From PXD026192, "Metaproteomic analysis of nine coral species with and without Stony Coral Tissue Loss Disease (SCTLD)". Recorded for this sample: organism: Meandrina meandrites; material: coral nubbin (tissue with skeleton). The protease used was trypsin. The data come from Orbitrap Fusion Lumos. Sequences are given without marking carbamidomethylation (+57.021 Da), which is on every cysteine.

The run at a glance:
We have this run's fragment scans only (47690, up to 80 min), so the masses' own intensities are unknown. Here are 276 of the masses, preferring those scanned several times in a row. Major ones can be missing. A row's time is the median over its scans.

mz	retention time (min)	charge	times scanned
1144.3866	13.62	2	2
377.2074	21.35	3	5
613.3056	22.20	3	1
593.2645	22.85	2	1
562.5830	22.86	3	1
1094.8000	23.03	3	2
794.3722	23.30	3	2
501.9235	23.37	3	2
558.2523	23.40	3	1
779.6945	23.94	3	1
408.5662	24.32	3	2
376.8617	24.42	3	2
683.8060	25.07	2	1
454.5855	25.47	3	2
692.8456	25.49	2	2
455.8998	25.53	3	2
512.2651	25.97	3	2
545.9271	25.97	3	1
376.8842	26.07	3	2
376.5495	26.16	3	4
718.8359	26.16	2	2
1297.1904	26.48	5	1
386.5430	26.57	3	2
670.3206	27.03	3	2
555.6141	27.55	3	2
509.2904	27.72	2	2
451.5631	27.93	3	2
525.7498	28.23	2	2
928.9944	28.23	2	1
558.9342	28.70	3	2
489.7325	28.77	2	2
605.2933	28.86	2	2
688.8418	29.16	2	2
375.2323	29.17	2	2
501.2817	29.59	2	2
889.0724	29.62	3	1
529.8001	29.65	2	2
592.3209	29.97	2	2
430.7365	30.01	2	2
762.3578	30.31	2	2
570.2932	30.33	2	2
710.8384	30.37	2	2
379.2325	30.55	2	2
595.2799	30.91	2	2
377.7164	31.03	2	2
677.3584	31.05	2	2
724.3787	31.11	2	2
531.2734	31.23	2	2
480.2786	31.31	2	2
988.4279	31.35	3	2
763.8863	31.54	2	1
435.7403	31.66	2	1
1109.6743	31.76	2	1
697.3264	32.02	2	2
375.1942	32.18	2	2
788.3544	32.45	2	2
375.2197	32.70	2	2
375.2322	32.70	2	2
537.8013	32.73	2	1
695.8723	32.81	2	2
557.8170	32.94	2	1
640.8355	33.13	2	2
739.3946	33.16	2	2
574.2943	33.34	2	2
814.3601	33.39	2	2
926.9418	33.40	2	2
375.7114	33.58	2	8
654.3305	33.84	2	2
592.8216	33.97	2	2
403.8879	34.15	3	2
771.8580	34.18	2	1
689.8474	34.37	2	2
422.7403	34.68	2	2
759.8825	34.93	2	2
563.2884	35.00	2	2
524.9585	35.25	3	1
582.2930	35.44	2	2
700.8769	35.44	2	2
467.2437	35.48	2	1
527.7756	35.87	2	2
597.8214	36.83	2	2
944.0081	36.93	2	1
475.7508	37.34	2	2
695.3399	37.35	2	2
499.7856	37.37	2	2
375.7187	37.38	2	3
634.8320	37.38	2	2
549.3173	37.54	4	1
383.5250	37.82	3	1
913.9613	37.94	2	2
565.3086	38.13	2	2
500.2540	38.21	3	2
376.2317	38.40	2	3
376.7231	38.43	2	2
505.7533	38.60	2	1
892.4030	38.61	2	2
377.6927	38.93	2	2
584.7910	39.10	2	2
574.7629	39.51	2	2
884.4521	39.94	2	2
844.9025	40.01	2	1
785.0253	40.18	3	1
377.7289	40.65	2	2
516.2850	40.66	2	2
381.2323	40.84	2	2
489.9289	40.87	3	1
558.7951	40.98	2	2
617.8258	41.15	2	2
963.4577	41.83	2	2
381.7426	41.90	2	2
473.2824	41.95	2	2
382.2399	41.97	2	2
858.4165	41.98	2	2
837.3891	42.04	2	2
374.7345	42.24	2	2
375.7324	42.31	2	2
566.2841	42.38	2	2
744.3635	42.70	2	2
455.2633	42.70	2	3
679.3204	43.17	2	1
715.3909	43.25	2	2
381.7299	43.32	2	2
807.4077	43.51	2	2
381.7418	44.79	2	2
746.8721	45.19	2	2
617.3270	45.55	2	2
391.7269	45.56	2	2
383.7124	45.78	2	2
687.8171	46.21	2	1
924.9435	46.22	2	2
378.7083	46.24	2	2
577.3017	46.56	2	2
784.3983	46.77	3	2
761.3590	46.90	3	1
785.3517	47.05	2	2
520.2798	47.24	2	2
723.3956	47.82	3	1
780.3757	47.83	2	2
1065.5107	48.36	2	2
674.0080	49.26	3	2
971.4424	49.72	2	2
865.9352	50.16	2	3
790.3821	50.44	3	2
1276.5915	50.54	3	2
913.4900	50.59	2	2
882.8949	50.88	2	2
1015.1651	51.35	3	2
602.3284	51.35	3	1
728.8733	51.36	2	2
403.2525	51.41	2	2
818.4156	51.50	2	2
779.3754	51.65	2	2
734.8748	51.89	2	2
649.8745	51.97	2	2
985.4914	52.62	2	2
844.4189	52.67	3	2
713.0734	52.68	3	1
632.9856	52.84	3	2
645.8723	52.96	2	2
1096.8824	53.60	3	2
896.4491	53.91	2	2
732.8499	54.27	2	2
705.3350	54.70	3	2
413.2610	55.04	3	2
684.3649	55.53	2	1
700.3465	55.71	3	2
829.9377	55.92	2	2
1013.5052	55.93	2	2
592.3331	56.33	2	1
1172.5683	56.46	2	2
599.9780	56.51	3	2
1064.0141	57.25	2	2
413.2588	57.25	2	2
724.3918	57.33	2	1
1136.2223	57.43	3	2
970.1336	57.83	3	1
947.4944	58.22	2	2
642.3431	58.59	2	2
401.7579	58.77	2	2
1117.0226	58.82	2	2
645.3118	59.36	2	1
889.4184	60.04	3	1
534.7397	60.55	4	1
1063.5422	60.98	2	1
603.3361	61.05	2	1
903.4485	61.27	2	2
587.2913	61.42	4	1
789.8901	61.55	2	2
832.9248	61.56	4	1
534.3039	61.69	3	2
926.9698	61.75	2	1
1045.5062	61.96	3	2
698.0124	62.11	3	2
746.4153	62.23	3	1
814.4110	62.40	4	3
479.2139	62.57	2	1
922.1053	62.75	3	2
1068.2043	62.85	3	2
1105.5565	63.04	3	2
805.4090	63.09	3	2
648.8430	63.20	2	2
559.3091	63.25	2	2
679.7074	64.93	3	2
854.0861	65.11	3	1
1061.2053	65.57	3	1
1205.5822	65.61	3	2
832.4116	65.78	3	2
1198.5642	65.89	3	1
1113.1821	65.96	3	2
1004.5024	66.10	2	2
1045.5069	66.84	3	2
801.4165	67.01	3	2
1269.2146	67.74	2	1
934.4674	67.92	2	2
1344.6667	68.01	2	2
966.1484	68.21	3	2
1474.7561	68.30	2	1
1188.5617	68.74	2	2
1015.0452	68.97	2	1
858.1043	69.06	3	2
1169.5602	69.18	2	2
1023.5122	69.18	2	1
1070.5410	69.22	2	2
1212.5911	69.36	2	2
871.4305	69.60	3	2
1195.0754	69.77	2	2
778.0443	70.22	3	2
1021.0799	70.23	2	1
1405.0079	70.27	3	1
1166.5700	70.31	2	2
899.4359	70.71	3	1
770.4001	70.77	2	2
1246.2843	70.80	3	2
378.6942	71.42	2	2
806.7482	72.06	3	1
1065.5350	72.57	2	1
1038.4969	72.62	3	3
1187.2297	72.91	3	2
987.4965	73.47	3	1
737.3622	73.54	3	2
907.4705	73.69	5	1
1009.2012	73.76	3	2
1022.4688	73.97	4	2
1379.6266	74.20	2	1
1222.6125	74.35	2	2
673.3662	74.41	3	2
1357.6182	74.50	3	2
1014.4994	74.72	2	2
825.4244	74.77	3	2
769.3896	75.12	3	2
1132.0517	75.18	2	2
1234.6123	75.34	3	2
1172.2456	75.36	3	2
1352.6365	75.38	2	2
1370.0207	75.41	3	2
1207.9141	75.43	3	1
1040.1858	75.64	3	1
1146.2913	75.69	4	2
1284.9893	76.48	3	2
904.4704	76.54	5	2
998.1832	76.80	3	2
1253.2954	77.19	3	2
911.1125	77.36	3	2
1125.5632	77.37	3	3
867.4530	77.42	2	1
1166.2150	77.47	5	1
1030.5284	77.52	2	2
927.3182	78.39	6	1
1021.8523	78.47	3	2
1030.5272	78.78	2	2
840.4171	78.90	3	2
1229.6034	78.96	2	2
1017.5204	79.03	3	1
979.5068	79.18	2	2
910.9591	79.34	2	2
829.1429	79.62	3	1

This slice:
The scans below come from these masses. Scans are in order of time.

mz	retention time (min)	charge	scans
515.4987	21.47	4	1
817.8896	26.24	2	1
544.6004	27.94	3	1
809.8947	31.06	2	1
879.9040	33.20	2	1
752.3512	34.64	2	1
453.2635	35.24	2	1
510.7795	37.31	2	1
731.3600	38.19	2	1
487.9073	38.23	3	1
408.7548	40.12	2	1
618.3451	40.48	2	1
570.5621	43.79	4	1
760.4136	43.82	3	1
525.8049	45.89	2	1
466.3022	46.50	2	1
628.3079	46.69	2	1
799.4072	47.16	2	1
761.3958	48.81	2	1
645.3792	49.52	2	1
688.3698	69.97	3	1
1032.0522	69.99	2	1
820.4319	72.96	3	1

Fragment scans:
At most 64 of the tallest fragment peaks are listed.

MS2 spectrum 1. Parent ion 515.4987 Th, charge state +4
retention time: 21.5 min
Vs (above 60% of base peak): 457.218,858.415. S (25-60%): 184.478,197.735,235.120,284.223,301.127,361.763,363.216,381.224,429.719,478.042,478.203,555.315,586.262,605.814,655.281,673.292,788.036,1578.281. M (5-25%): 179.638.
Sequence: HYGVESEGN(deam)VKPHQDPHK
ID confidence: 55%
Other contenders: HYGVESEGNVKPHQDPHK isolated at M+1, 35%
Deamidation and a 13C precursor both add about 1 Da.
Fragment annotation for the leading candidate:
457.22 → b4
858.42 → y7
586.26 → b5
381.22 → y3
673.29 → b6
235.12 → int. PH
655.28 → b6-H2O
478.20 → int. PHQD
301.13 → b2
429.72 → y7²⁺

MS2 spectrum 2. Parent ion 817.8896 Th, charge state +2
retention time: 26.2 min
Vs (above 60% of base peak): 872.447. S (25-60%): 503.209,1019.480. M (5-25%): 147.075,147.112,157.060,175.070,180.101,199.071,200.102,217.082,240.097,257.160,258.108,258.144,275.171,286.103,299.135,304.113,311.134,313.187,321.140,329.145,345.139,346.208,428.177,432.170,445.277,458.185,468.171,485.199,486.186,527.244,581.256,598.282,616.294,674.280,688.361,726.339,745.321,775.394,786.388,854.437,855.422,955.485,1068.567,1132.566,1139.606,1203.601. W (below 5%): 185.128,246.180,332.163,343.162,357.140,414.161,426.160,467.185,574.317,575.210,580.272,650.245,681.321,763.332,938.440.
Sequence: SSEQAIM(ox)PSNEVAQK
ID confidence: 99%
Fragment annotation:
872.45 → y8
1019.48 → y9
503.21 → b5
955.49 → y9-CH4SO
428.18 → int. PSNE
346.21 → y3
527.24 → int. PSNEV
286.10 → b3-H2O
1132.57 → y10
240.10 → int. EQ-H2O
445.28 → y4
147.11 → y1
258.11 → int. EQ
598.28 → b6-H2O
485.20 → b5-H2O
1068.57 → y10-CH4SO
1139.61 → y11-CH4SO
200.10 → int. QA
258.14 → y2-NH3
432.17 → b4
855.42 → y8-NH3
1203.60 → y11
304.11 → b3
311.13 → int. EQA-H2O
486.19 → b5-NH3
345.14 → int. SEQ
199.07 → int. SE-H2O
329.15 → int. EQA
157.06 → b2-H2O
217.08 → int. SE
688.36 → y6
616.29 → b6
775.39 → y7
313.19 → int. QAI
147.08 → a2
175.07 → b2
257.16 → y2-H2O
275.17 → y2
854.44 → y8-H2O
299.14 → int. PSN
745.32 → b7-H2O
185.13 → int. AI
414.16 → b4-H2O
574.32 → y5
343.16 → int. NEV
332.16 → int. AIM(ox)
763.33 → b7

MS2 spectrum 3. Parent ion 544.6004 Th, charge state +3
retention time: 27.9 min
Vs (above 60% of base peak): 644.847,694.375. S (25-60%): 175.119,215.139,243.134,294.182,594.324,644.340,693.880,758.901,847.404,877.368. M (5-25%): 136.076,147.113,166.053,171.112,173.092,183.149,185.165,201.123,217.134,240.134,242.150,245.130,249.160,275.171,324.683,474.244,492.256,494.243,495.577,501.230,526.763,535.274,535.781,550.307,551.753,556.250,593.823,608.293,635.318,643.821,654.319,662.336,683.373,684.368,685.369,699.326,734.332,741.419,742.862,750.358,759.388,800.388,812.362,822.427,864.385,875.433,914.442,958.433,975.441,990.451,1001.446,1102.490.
Sequence: FPTALTHNDNM(ox)VQK
ID confidence: 90%
Fragment annotation:
147.11 → y1
495.58 → y13³⁺
643.82 → y11²⁺
864.39 → y7
742.86 → y13²⁺
217.13 → a2
501.23 → y8²⁺
635.32 → y5
734.33 → b13-H2O²⁺
750.36 → y6
551.75 → y9²⁺
245.13 → b2
608.29 → y10²⁺
1001.45 → y8
1102.49 → y9
800.39 → y7-CH4SO
275.17 → y2

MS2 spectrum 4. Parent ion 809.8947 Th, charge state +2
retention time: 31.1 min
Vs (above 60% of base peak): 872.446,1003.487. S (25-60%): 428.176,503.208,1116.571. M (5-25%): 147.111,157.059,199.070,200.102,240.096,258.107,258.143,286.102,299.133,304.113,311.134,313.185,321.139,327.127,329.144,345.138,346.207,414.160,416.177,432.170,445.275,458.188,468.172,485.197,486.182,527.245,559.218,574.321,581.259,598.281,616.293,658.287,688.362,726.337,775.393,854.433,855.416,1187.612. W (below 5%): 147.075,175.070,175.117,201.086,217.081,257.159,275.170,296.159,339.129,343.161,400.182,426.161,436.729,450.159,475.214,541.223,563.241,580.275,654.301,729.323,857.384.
Against scan 2, this peptide measures about 15.99 Da lighter. Recurring here: scan 2's y1, y2, y3, y4, y5, y6, y7 and y8. Moved by the same mass: that scan's y9 to 1003.49, y10 to 1116.57, y11 to 1187.61.
Sequence: SSEQAIMPSNEVAQK
ID confidence: 99%
Fragment annotation:
872.45 → y8
1003.49 → y9
503.21 → b5
428.18 → int. PSNE
1116.57 → y10
527.25 → int. PSNEV
598.28 → b6-H2O
346.21 → y3
240.10 → int. EQ-H2O
286.10 → b3-H2O
485.20 → b5-H2O
1187.61 → y11
258.11 → int. EQ
200.10 → int. QA
445.28 → y4
311.13 → int. EQA-H2O
432.17 → b4
147.11 → y1
486.18 → b5-NH3
775.39 → y7
345.14 → int. SEQ
313.19 → int. QAI
414.16 → b4-H2O
688.36 → y6
199.07 → int. SE-H2O
329.14 → int. EQA
157.06 → b2-H2O
258.14 → y2-NH3
616.29 → b6
299.13 → int. PSN
416.18 → int. SEQA
855.42 → y8-NH3
304.11 → b3
854.43 → y8-H2O
574.32 → y5
327.13 → int. SEQ-H2O
147.08 → a2
729.32 → b7-H2O
275.17 → y2
175.07 → b2
343.16 → int. NEV
217.08 → int. SE
257.16 → y2-H2O
436.73 → y8²⁺
475.21 → a5

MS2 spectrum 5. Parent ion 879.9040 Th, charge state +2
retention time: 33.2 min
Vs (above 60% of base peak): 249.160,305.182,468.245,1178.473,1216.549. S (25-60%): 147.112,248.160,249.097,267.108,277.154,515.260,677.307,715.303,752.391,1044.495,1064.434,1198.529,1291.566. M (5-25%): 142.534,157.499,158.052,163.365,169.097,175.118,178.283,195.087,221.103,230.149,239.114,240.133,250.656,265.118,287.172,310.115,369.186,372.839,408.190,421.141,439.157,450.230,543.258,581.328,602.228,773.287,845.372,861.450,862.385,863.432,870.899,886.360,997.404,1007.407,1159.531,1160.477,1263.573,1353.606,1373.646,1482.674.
Sequence: YLEHGDYEGNLYGTK
ID confidence: 99%
Fragment annotation:
1216.55 → y11
1178.47 → b10
468.25 → y4
305.18 → y3
249.16 → a2
677.31 → y12²⁺
147.11 → y1
248.16 → y2
752.39 → y7
1044.50 → y9
1291.57 → b11
277.15 → b2
267.11 → int. EH
1064.43 → b9
249.10 → int. EH-H2O
1198.53 → y11-H2O
515.26 → a4
715.30 → b6
1159.53 → y10
310.12 → int. HGD
1007.41 → b8
1353.61 → y12
195.09 → int. HG
543.26 → b4
581.33 → y5
870.90 → p-H2O²⁺
239.11 → int. EH-CO
450.23 → y4-H2O
230.15 → y2-H2O
863.43 → y8-H2O
439.16 → int. EHGD
287.17 → y3-H2O

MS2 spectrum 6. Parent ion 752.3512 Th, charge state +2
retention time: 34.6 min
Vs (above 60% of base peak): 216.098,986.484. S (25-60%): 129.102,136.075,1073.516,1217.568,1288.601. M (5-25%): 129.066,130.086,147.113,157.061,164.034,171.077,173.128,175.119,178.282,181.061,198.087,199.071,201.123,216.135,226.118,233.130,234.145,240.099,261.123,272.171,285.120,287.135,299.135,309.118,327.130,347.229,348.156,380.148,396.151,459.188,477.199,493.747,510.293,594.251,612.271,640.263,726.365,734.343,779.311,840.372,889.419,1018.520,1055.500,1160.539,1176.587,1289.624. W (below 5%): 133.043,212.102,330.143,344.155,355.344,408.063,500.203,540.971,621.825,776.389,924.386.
Sequence: SQAGSSPYSEYISK
ID confidence: 99%
Fragment annotation:
216.10 → b2
986.48 → y8
1288.60 → y12
129.10 → y1-H2O
1217.57 → y11
1073.52 → y9
136.08 → immonium Y
234.15 → y2
726.37 → y6
287.14 → b3
510.29 → y4
640.26 → int. PYSEY
147.11 → y1
1160.54 → y10
347.23 → y3
199.07 → b2-NH3
348.16 → int. SPY
130.09 → y1-NH3
477.20 → int. PYSE
261.12 → int. PY
327.13 → b4-NH3
129.07 → int. AG
493.75 → y8²⁺
233.13 → int. PY-CO
173.13 → int. IS-CO
201.12 → int. IS
216.14 → y2-H2O
380.15 → int. YSE
198.09 → b2-H2O
1055.50 → y9-H2O
344.16 → b4
330.14 → int. SPY-H2O

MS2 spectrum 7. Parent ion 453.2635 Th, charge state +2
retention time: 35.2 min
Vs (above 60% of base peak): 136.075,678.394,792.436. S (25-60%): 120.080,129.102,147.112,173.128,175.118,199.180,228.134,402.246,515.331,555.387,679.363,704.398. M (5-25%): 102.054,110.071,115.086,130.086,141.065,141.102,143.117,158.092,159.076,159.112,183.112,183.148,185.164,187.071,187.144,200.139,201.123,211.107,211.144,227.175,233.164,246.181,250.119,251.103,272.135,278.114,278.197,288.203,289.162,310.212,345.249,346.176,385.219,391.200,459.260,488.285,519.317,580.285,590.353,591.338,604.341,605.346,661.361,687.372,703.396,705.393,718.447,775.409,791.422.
Sequence: INYLLNR
ID confidence: 99%
Fragment annotation:
678.39 → y5
792.44 → y6
136.08 → immonium Y
175.12 → y1
402.25 → y3
515.33 → y4
228.13 → b2
199.18 → int. LL-CO
775.41 → y6-NH3
211.11 → b2-NH3
272.14 → y2-NH3
391.20 → b3
289.16 → y2
227.18 → int. LL
200.14 → a2
385.22 → y3-NH3
158.09 → y1-NH3
250.12 → int. NY-CO
661.36 → y5-NH3
278.11 → int. NY

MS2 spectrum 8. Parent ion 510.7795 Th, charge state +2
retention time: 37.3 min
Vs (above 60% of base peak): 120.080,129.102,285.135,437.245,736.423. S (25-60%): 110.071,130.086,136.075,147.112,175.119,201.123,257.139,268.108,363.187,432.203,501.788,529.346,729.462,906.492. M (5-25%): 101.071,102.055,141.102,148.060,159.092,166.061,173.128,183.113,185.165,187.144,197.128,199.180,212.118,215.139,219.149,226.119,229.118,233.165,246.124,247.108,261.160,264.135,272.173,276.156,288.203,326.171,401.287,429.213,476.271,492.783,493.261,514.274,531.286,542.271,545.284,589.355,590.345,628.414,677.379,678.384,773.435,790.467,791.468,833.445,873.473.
Sequence: FHFLISEK
ID confidence: 99%
Fragment annotation:
285.14 → b2
736.42 → y6
120.08 → immonium F
129.10 → y1-H2O
437.25 → y7²⁺
147.11 → y1
110.07 → immonium H
363.19 → y3
201.12 → int. IS
257.14 → a2
432.20 → b3
130.09 → y1-NH3
589.36 → y5
476.27 → y4
173.13 → int. IS-CO
102.06 → immonium E
261.16 → int. FL
183.11 → int. IS-H2O
276.16 → y2
233.17 → int. FL-CO
545.28 → b4

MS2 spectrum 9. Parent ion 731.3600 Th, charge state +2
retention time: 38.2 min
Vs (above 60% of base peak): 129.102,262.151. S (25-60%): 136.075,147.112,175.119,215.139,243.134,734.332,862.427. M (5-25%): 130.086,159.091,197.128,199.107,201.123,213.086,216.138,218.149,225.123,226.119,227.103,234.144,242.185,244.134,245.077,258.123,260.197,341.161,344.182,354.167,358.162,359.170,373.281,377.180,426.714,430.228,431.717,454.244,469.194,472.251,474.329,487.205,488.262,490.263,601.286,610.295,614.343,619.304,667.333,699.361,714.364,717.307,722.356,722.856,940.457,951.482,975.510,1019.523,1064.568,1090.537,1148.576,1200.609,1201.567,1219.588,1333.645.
Sequence: ELEDLKDEIDSR
ID confidence: 99%
Fragment annotation:
262.15 → y2
734.33 → y6
215.14 → a2
862.43 → y7
243.13 → b2
175.12 → y1
359.17 → y3-H2O
1090.54 → y9
1219.59 → y10
619.30 → y5
975.51 → y8
722.86 → p-H2O²⁺ isotope
245.08 → int. ED
722.36 → p-H2O²⁺
472.25 → y4-H2O
225.12 → b2-H2O
487.21 → b4
469.19 → b4-H2O
358.16 → int. LED
354.17 → b3-H2O
1201.57 → y10-H2O
610.30 → y10²⁺
490.26 → y4
377.18 → y3
344.18 → a3
488.26 → y8²⁺
431.72 → y7²⁺
242.19 → int. LK
717.31 → y6-NH3

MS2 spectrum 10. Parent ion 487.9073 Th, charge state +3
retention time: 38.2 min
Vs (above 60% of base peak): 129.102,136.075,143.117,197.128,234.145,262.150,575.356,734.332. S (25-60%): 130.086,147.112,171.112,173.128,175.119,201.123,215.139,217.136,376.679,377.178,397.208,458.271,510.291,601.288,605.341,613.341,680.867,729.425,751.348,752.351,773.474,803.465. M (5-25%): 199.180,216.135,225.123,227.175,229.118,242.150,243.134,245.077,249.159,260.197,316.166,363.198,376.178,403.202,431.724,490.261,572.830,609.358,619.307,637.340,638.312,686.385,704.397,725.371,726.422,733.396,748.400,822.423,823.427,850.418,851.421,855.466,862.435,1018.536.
The same neutral mass as scan 9, in a different charge state and at about the same time. Recurring here: that scan's y1, y2, y3, y4, y5, y6, y7 and y7²⁺.
Sequence: ELEDLKDEIDSR
ID confidence: 99%
Fragment annotation:
262.15 → y2
734.33 → y6
215.14 → a2
175.12 → y1
377.18 → y3
601.29 → y5-H2O
862.44 → y7
431.72 → y7²⁺
243.13 → b2
619.31 → y5
225.12 → b2-H2O
490.26 → y4
Probably mixed in: AGLQFPVSR [z=2] - b3 242.15, y4 458.27, y5 605.34, y6 733.40

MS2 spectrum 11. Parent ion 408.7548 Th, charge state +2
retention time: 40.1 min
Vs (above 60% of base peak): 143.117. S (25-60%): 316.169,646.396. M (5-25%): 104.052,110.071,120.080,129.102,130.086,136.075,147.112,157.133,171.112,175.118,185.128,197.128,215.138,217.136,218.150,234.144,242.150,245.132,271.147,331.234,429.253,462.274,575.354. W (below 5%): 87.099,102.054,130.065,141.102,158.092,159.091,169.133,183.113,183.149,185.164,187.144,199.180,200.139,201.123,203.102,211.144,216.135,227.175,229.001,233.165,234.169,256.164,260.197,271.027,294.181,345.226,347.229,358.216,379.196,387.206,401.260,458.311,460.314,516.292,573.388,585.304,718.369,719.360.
Sequence: GIALMLAK
ID confidence: 90%
Fragment annotation:
143.12 → a2
646.40 → y6
316.17 → int. ALM
147.11 → y1
171.11 → b2
129.10 → y1-H2O
218.15 → y2
185.13 → int. IA
331.23 → y3
462.27 → y4
157.13 → int. IA-CO
245.13 → int. LM
130.09 → y1-NH3
575.35 → y5
104.05 → immonium M
217.14 → int. LM-CO
242.15 → b3
429.25 → int. IALM
201.12 → y2-NH3
200.14 → y2-H2O
358.22 → int. LML

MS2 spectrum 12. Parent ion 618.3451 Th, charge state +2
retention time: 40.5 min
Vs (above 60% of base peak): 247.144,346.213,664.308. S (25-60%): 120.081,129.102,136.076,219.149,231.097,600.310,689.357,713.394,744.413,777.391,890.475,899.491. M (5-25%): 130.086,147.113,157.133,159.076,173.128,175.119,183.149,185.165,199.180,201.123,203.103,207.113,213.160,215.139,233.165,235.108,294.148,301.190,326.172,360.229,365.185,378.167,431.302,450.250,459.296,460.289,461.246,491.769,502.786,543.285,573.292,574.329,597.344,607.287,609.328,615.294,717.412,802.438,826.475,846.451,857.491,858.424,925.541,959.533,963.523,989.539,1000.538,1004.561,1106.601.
Sequence: VFVIIGGGGAAM(ox)K
ID confidence: 99%
Fragment annotation:
247.14 → b2
664.31 → y8
346.21 → b3
777.39 → y9
600.31 → y8-CH4SO
219.15 → a2
129.10 → y1-H2O
120.08 → immonium F
713.39 → y9-CH4SO
890.48 → y10
826.48 → y10-CH4SO
147.11 → y1
989.54 → y11
925.54 → y11-CH4SO
459.30 → b4
607.29 → y7
360.23 → int. FVI
294.15 → y2
543.29 → y7-CH4SO
130.09 → y1-NH3
431.30 → a4
365.19 → y3

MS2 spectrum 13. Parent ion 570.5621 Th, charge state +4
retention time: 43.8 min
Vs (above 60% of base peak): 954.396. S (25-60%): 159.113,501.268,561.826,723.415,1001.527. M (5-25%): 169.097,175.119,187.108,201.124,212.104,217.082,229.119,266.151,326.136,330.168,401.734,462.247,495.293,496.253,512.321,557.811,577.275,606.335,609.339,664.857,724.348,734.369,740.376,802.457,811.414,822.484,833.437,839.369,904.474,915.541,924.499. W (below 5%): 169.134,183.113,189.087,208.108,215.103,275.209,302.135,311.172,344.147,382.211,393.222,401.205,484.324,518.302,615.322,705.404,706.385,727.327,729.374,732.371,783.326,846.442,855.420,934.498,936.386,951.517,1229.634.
Sequence: KGVNLPNVEVDLPAVSEQDKK
ID confidence: 99%
Fragment annotation:
1001.53 → y9
501.27 → y9²⁺
723.42 → b7
512.32 → b5
187.11 → y3-NH3²⁺
734.37 → y6
833.44 → y7
904.47 → y8
822.48 → b8
557.81 → y10²⁺
495.29 → b5-NH3
664.86 → y12²⁺
326.14 → int. EVD-H2O
169.10 → b2-NH3
344.15 → int. EVD
615.32 → y11²⁺
275.21 → y2
705.40 → b7-H2O
484.32 → a5
1229.63 → y11
706.39 → b7-NH3
934.50 → b9-NH3
382.21 → b4-NH3
729.37 → y13²⁺
311.17 → int. PNV

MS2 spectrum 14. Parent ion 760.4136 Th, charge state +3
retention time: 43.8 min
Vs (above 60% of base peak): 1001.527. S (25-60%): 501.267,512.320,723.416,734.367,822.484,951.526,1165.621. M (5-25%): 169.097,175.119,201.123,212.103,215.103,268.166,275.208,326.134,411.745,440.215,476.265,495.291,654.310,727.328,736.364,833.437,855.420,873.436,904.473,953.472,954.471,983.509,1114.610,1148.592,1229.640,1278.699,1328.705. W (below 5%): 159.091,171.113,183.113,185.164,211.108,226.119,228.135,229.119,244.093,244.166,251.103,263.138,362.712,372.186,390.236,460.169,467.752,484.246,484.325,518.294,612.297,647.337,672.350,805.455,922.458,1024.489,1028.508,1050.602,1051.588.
The same neutral mass as scan 13, in a different charge state and at about the same time. Recurring here: scan 13's b8, y2, y6, y7, y8, y9, y9²⁺ and y11.
Sequence: KGVNLPNVEVDLPAVSEQDKK
ID confidence: 99%
Fragment annotation:
1001.53 → y9
1165.62 → b11
951.53 → b9
723.42 → b7
501.27 → y9²⁺
734.37 → y6
822.48 → b8
512.32 → b5
833.44 → y7
904.47 → y8
169.10 → b2-NH3
1278.70 → b12
654.31 → int. PNVEVD
1229.64 → y11
201.12 → int. VE-CO
275.21 → y2
1114.61 → y10
476.27 → b9²⁺
983.51 → y9-H2O
268.17 → b3-NH3
495.29 → b5-NH3
212.10 → int. PN
440.22 → int. PNVE
1328.71 → y12
1148.59 → b11-NH3
411.75 → b8²⁺
215.10 → int. VD
518.29 → y4
229.12 → int. VE
647.34 → y5
612.30 → int. PAVSEQ
244.09 → int. QD
171.11 → int. AV
228.14 → int. NL
805.46 → b8-NH3
484.33 → a5
211.11 → int. VE-H2O
467.75 → b9-NH3²⁺
372.19 → int. QDK
1050.60 → b10
390.24 → y3
460.17 → int. SEQD

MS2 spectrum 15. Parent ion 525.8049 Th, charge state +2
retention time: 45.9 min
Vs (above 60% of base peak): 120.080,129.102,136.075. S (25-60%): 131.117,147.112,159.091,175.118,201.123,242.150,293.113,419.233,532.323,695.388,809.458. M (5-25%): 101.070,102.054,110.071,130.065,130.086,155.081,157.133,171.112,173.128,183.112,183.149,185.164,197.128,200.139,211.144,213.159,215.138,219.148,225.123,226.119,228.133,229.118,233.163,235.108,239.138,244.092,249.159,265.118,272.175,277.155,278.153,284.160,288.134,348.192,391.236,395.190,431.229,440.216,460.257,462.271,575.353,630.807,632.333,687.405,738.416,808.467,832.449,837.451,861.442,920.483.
Sequence: LQAYLALMK
ID confidence: 99%
Fragment annotation:
136.08 → immonium Y
129.10 → y1-H2O
809.46 → y7
147.11 → y1
242.15 → b2
130.09 → y1-NH3
462.27 → y4
225.12 → b2-NH3
920.48 → y8-NH3
101.07 → immonium Q
391.24 → y3
738.42 → y6
348.19 → int. AYL
278.15 → y2
575.35 → y5

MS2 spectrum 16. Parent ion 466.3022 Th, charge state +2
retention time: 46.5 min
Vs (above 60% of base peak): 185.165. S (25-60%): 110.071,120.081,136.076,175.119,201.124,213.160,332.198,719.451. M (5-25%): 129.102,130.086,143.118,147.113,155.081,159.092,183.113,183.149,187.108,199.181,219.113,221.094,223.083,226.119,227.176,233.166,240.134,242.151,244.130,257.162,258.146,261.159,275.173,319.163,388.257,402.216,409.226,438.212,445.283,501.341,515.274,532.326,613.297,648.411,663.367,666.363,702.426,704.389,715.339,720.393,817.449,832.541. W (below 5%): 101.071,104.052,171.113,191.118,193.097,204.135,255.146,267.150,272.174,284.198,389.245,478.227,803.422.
Sequence: VIAFLLQK
ID confidence: 99%
Fragment annotation:
185.17 → a2
120.08 → immonium F
719.45 → y6
332.20 → int. IAF
213.16 → b2
129.10 → y1-H2O
388.26 → y3
147.11 → y1
258.15 → y2-NH3
275.17 → y2
501.34 → y4
648.41 → y5
445.28 → int. IAFL
257.16 → y2-H2O
832.54 → y7
130.09 → y1-NH3
702.43 → y6-NH3
284.20 → b3
101.07 → immonium Q

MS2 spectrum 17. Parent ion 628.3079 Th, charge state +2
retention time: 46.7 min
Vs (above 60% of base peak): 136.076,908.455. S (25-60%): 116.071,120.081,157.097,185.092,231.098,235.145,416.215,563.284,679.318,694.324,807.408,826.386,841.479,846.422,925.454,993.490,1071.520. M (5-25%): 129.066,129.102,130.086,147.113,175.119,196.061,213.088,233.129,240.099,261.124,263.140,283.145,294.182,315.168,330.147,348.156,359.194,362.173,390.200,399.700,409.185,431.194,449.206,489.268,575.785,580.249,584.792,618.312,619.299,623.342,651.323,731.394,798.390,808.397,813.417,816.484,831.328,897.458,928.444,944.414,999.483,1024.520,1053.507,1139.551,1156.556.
Sequence: SPYTIMFGPDK
ID confidence: 99%
Fragment annotation:
136.08 → immonium Y
908.46 → y8
1071.52 → y9
694.32 → y6
416.22 → y4
157.10 → a2
807.41 → y7
563.28 → y5
120.08 → immonium F
185.09 → b2
359.19 → y3
147.11 → y1
129.10 → y1-H2O
233.13 → int. PY-CO
619.30 → p-H2O²⁺
213.09 → int. PD
431.19 → b4-H2O
575.79 → y10-H2O²⁺
584.79 → y10²⁺
261.12 → int. PY
348.16 → b3
130.09 → y1-NH3
449.21 → b4
330.15 → b3-H2O
1053.51 → y9-H2O
362.17 → int. PYT

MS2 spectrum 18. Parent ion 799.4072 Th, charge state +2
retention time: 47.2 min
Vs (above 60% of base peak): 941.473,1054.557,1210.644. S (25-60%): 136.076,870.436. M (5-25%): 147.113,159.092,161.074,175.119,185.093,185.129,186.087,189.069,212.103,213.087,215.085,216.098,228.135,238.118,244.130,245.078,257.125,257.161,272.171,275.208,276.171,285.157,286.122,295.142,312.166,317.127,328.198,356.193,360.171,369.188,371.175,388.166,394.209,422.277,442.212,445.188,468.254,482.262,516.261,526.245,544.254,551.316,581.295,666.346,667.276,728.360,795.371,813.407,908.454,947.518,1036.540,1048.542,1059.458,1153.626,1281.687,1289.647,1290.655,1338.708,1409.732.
Sequence: GMAGAGVLAGFDEFKK
ID confidence: 99%
Fragment annotation:
1054.56 → y9
941.47 → y8
1210.64 → y11
870.44 → y7
1338.71 → y13
189.07 → b2
147.11 → y1
1153.63 → y10
161.07 → a2
526.25 → b7-H2O
551.32 → y4
422.28 → y3
257.13 → int. AGAG
1281.69 → y12
275.21 → y2
1409.73 → y14
276.17 → int. FK
813.41 → y6
516.26 → a7
285.16 → int. GAGV
445.19 → b6
317.13 → b4
666.35 → y5
186.09 → int. GAG
388.17 → b5
228.14 → int. AGV
245.08 → int. DE
360.17 → a5
185.13 → int. LA
544.25 → b7
1036.54 → y9-H2O

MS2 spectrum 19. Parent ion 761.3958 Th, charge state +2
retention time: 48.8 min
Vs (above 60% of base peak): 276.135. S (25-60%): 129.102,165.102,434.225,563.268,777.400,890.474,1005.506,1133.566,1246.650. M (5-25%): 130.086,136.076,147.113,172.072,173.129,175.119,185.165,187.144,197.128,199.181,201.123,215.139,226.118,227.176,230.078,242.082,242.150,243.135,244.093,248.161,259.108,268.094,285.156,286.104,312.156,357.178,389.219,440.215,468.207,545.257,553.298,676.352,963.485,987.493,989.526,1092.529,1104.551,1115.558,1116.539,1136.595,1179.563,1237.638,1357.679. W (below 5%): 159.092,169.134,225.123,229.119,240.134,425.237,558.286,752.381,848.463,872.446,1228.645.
Sequence: FQIQDITIEGETK
ID confidence: 99%
Fragment annotation:
276.14 → b2
1246.65 → y11
1005.51 → y9
777.40 → y7
1133.57 → y10
563.27 → y5
434.23 → y4
129.10 → y1-H2O
259.11 → b2-NH3
1116.54 → y10-NH3
676.35 → y6
357.18 → int. IQD
248.16 → y2
147.11 → y1
242.15 → int. QI
244.09 → int. QD
1115.56 → y10-H2O
389.22 → b3
215.14 → int. IT
545.26 → y5-H2O
187.14 → int. IT-CO
201.12 → int. DI-CO
197.13 → int. IT-H2O
130.09 → y1-NH3
987.49 → y9-H2O
243.14 → int. IE
1228.65 → y11-H2O
225.12 → int. IE-H2O
229.12 → int. DI
558.29 → y10-H2O²⁺

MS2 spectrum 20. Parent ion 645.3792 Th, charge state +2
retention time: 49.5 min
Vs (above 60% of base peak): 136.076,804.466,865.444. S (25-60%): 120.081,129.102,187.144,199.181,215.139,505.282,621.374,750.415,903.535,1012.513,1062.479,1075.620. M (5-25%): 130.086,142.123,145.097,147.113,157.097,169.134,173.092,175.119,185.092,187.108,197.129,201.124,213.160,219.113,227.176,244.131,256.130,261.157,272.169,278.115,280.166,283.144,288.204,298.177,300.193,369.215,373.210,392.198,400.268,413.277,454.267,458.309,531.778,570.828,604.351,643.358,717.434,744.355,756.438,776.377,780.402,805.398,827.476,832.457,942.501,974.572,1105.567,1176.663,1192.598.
Sequence: ITTAVSLVLMNK
ID confidence: 99%
Fragment annotation:
804.47 → y7
1075.62 → y10
903.54 → y8
187.14 → a2
505.28 → y4
215.14 → b2
129.10 → y1-H2O
197.13 → b2-H2O
604.35 → y5
298.18 → b3-H2O
974.57 → y9
392.20 → y3
261.16 → y2
1176.66 → y11
147.11 → y1
717.43 → y6
369.22 → b4-H2O
300.19 → int. VSL
413.28 → int. SLVL
373.21 → int. TTAV
130.09 → y1-NH3
244.13 → y2-NH3
Probably mixed in: GGYFDEYGIIR [z=2] - y1 175.12, b3 278.12, y2 288.20, y4 458.31, y5 621.37, y6 750.42, y7 865.44, y8 1012.51

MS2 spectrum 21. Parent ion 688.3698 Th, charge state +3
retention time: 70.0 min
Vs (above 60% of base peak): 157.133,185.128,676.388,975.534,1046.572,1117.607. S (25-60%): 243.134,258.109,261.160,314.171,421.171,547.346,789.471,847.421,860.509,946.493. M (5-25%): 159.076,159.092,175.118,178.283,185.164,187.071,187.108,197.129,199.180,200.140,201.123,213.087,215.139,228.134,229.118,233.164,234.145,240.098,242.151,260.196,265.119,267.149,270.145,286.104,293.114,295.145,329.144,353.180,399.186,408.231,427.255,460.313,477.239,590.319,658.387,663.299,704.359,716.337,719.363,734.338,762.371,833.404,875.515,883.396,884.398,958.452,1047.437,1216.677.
Sequence: AIEIYEQVAADAIESSLLK
ID confidence: 99%
Fragment annotation:
676.39 → y6
157.13 → a2
1046.57 → y10
1117.61 → y11
975.53 → y9
185.13 → b2
789.47 → y7
314.17 → b3
547.35 → y5
258.11 → int. EQ
860.51 → y8
847.42 → b7
421.17 → int. YEQ
243.13 → int. IE
946.49 → b8
293.11 → int. YE
427.26 → b4
460.31 → y4
201.12 → int. SL
260.20 → y2
719.36 → b6
215.14 → int. IE-CO
240.10 → int. EQ-H2O
590.32 → b5
159.08 → int. AD-CO
187.07 → int. AD
329.14 → int. AADA
265.12 → int. YE-CO
228.13 → int. QV
1216.68 → y12
200.14 → int. QV-CO
242.15 → int. VAA

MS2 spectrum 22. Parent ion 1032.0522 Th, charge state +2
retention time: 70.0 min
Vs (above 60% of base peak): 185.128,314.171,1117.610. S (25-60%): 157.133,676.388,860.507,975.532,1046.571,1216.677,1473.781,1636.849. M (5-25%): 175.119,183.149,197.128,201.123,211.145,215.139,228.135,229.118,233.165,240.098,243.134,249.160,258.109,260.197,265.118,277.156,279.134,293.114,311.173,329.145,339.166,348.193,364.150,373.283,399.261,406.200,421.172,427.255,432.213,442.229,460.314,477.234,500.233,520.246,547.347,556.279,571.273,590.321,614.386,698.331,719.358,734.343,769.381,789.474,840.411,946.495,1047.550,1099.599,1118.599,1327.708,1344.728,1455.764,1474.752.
The same neutral mass as scan 21, in a different charge state and at about the same time. Recurring here: scan 21's y5, y6, y7, y8, y9, y10, y11 and y12.
Sequence: AIEIYEQVAADAIESSLLK
ID confidence: 99%
Fragment annotation:
314.17 → b3
1117.61 → y11
185.13 → b2
1046.57 → y10
157.13 → a2
1216.68 → y12
1473.78 → y14
1636.85 → y15
676.39 → y6
860.51 → y8
975.53 → y9
427.26 → b4
421.17 → int. YEQ
1344.73 → y13
547.35 → y5
243.13 → int. IE
258.11 → int. EQ
1327.71 → y13-NH3
460.31 → y4
293.11 → int. YE
215.14 → int. IE-CO
789.47 → y7
406.20 → int. EIY
260.20 → y2
277.16 → int. IY
228.14 → int. QV
249.16 → int. IY-CO
329.15 → int. AADA
201.12 → int. SL
399.26 → a4
240.10 → int. EQ-H2O
946.50 → b8
1455.76 → y14-H2O
1099.60 → y11-H2O
373.28 → y3
590.32 → b5
719.36 → b6
265.12 → int. YE-CO

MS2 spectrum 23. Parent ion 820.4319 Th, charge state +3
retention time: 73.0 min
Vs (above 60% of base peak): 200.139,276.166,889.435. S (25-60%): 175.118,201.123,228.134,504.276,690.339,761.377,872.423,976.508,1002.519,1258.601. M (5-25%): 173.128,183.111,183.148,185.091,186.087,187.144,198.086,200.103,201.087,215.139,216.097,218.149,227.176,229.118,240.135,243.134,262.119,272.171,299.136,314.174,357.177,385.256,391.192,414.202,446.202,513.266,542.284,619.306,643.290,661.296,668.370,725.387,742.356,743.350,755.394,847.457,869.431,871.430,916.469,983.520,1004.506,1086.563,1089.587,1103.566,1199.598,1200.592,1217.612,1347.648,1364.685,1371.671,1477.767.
Sequence: NIEGVGVAELLFNTIQAADIDTR
ID confidence: 99%
Fragment annotation:
276.17 → y2
200.14 → a2
889.44 → y8
761.38 → y7
228.13 → b2
1002.52 → y9
201.12 → int. DI-CO
690.34 → y6
504.28 → y4
175.12 → y1
1217.61 → y11
1200.59 → y11-NH3
1103.57 → y10
1347.65 → y12-NH3
357.18 → b3
869.43 → b9
1364.69 → y12
619.31 → y5
216.10 → int. NT
513.27 → b5
229.12 → int. DI
871.43 → y8-H2O
215.14 → int. TI
391.19 → y3
201.09 → int. AE
1199.60 → y11-H2O
1477.77 → y13
187.14 → int. TI-CO
414.20 → b4
227.18 → int. LL
198.09 → int. NT-H2O
243.13 → int. IE
200.10 → int. QA
262.12 → int. FN

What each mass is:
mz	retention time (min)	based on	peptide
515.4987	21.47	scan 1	HYGVESEGN(deam)VKPHQDPHK (uncertain)
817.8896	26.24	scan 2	SSEQAIM(ox)PSNEVAQK
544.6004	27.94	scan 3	FPTALTHNDNM(ox)VQK
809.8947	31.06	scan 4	SSEQAIMPSNEVAQK
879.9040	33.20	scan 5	YLEHGDYEGNLYGTK
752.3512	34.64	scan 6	SQAGSSPYSEYISK
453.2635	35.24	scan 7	INYLLNR
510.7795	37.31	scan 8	FHFLISEK
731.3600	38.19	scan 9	ELEDLKDEIDSR
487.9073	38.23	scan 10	ELEDLKDEIDSR
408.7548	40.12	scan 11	GIALMLAK
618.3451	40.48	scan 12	VFVIIGGGGAAM(ox)K
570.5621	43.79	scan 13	KGVNLPNVEVDLPAVSEQDKK
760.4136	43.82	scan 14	KGVNLPNVEVDLPAVSEQDKK
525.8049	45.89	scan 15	LQAYLALMK
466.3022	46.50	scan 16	VIAFLLQK
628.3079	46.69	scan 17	SPYTIMFGPDK
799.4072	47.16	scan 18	GMAGAGVLAGFDEFKK
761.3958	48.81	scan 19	FQIQDITIEGETK
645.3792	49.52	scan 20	ITTAVSLVLMNK
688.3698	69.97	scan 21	AIEIYEQVAADAIESSLLK
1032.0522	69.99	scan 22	AIEIYEQVAADAIESSLLK
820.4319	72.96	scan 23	NIEGVGVAELLFNTIQAADIDTR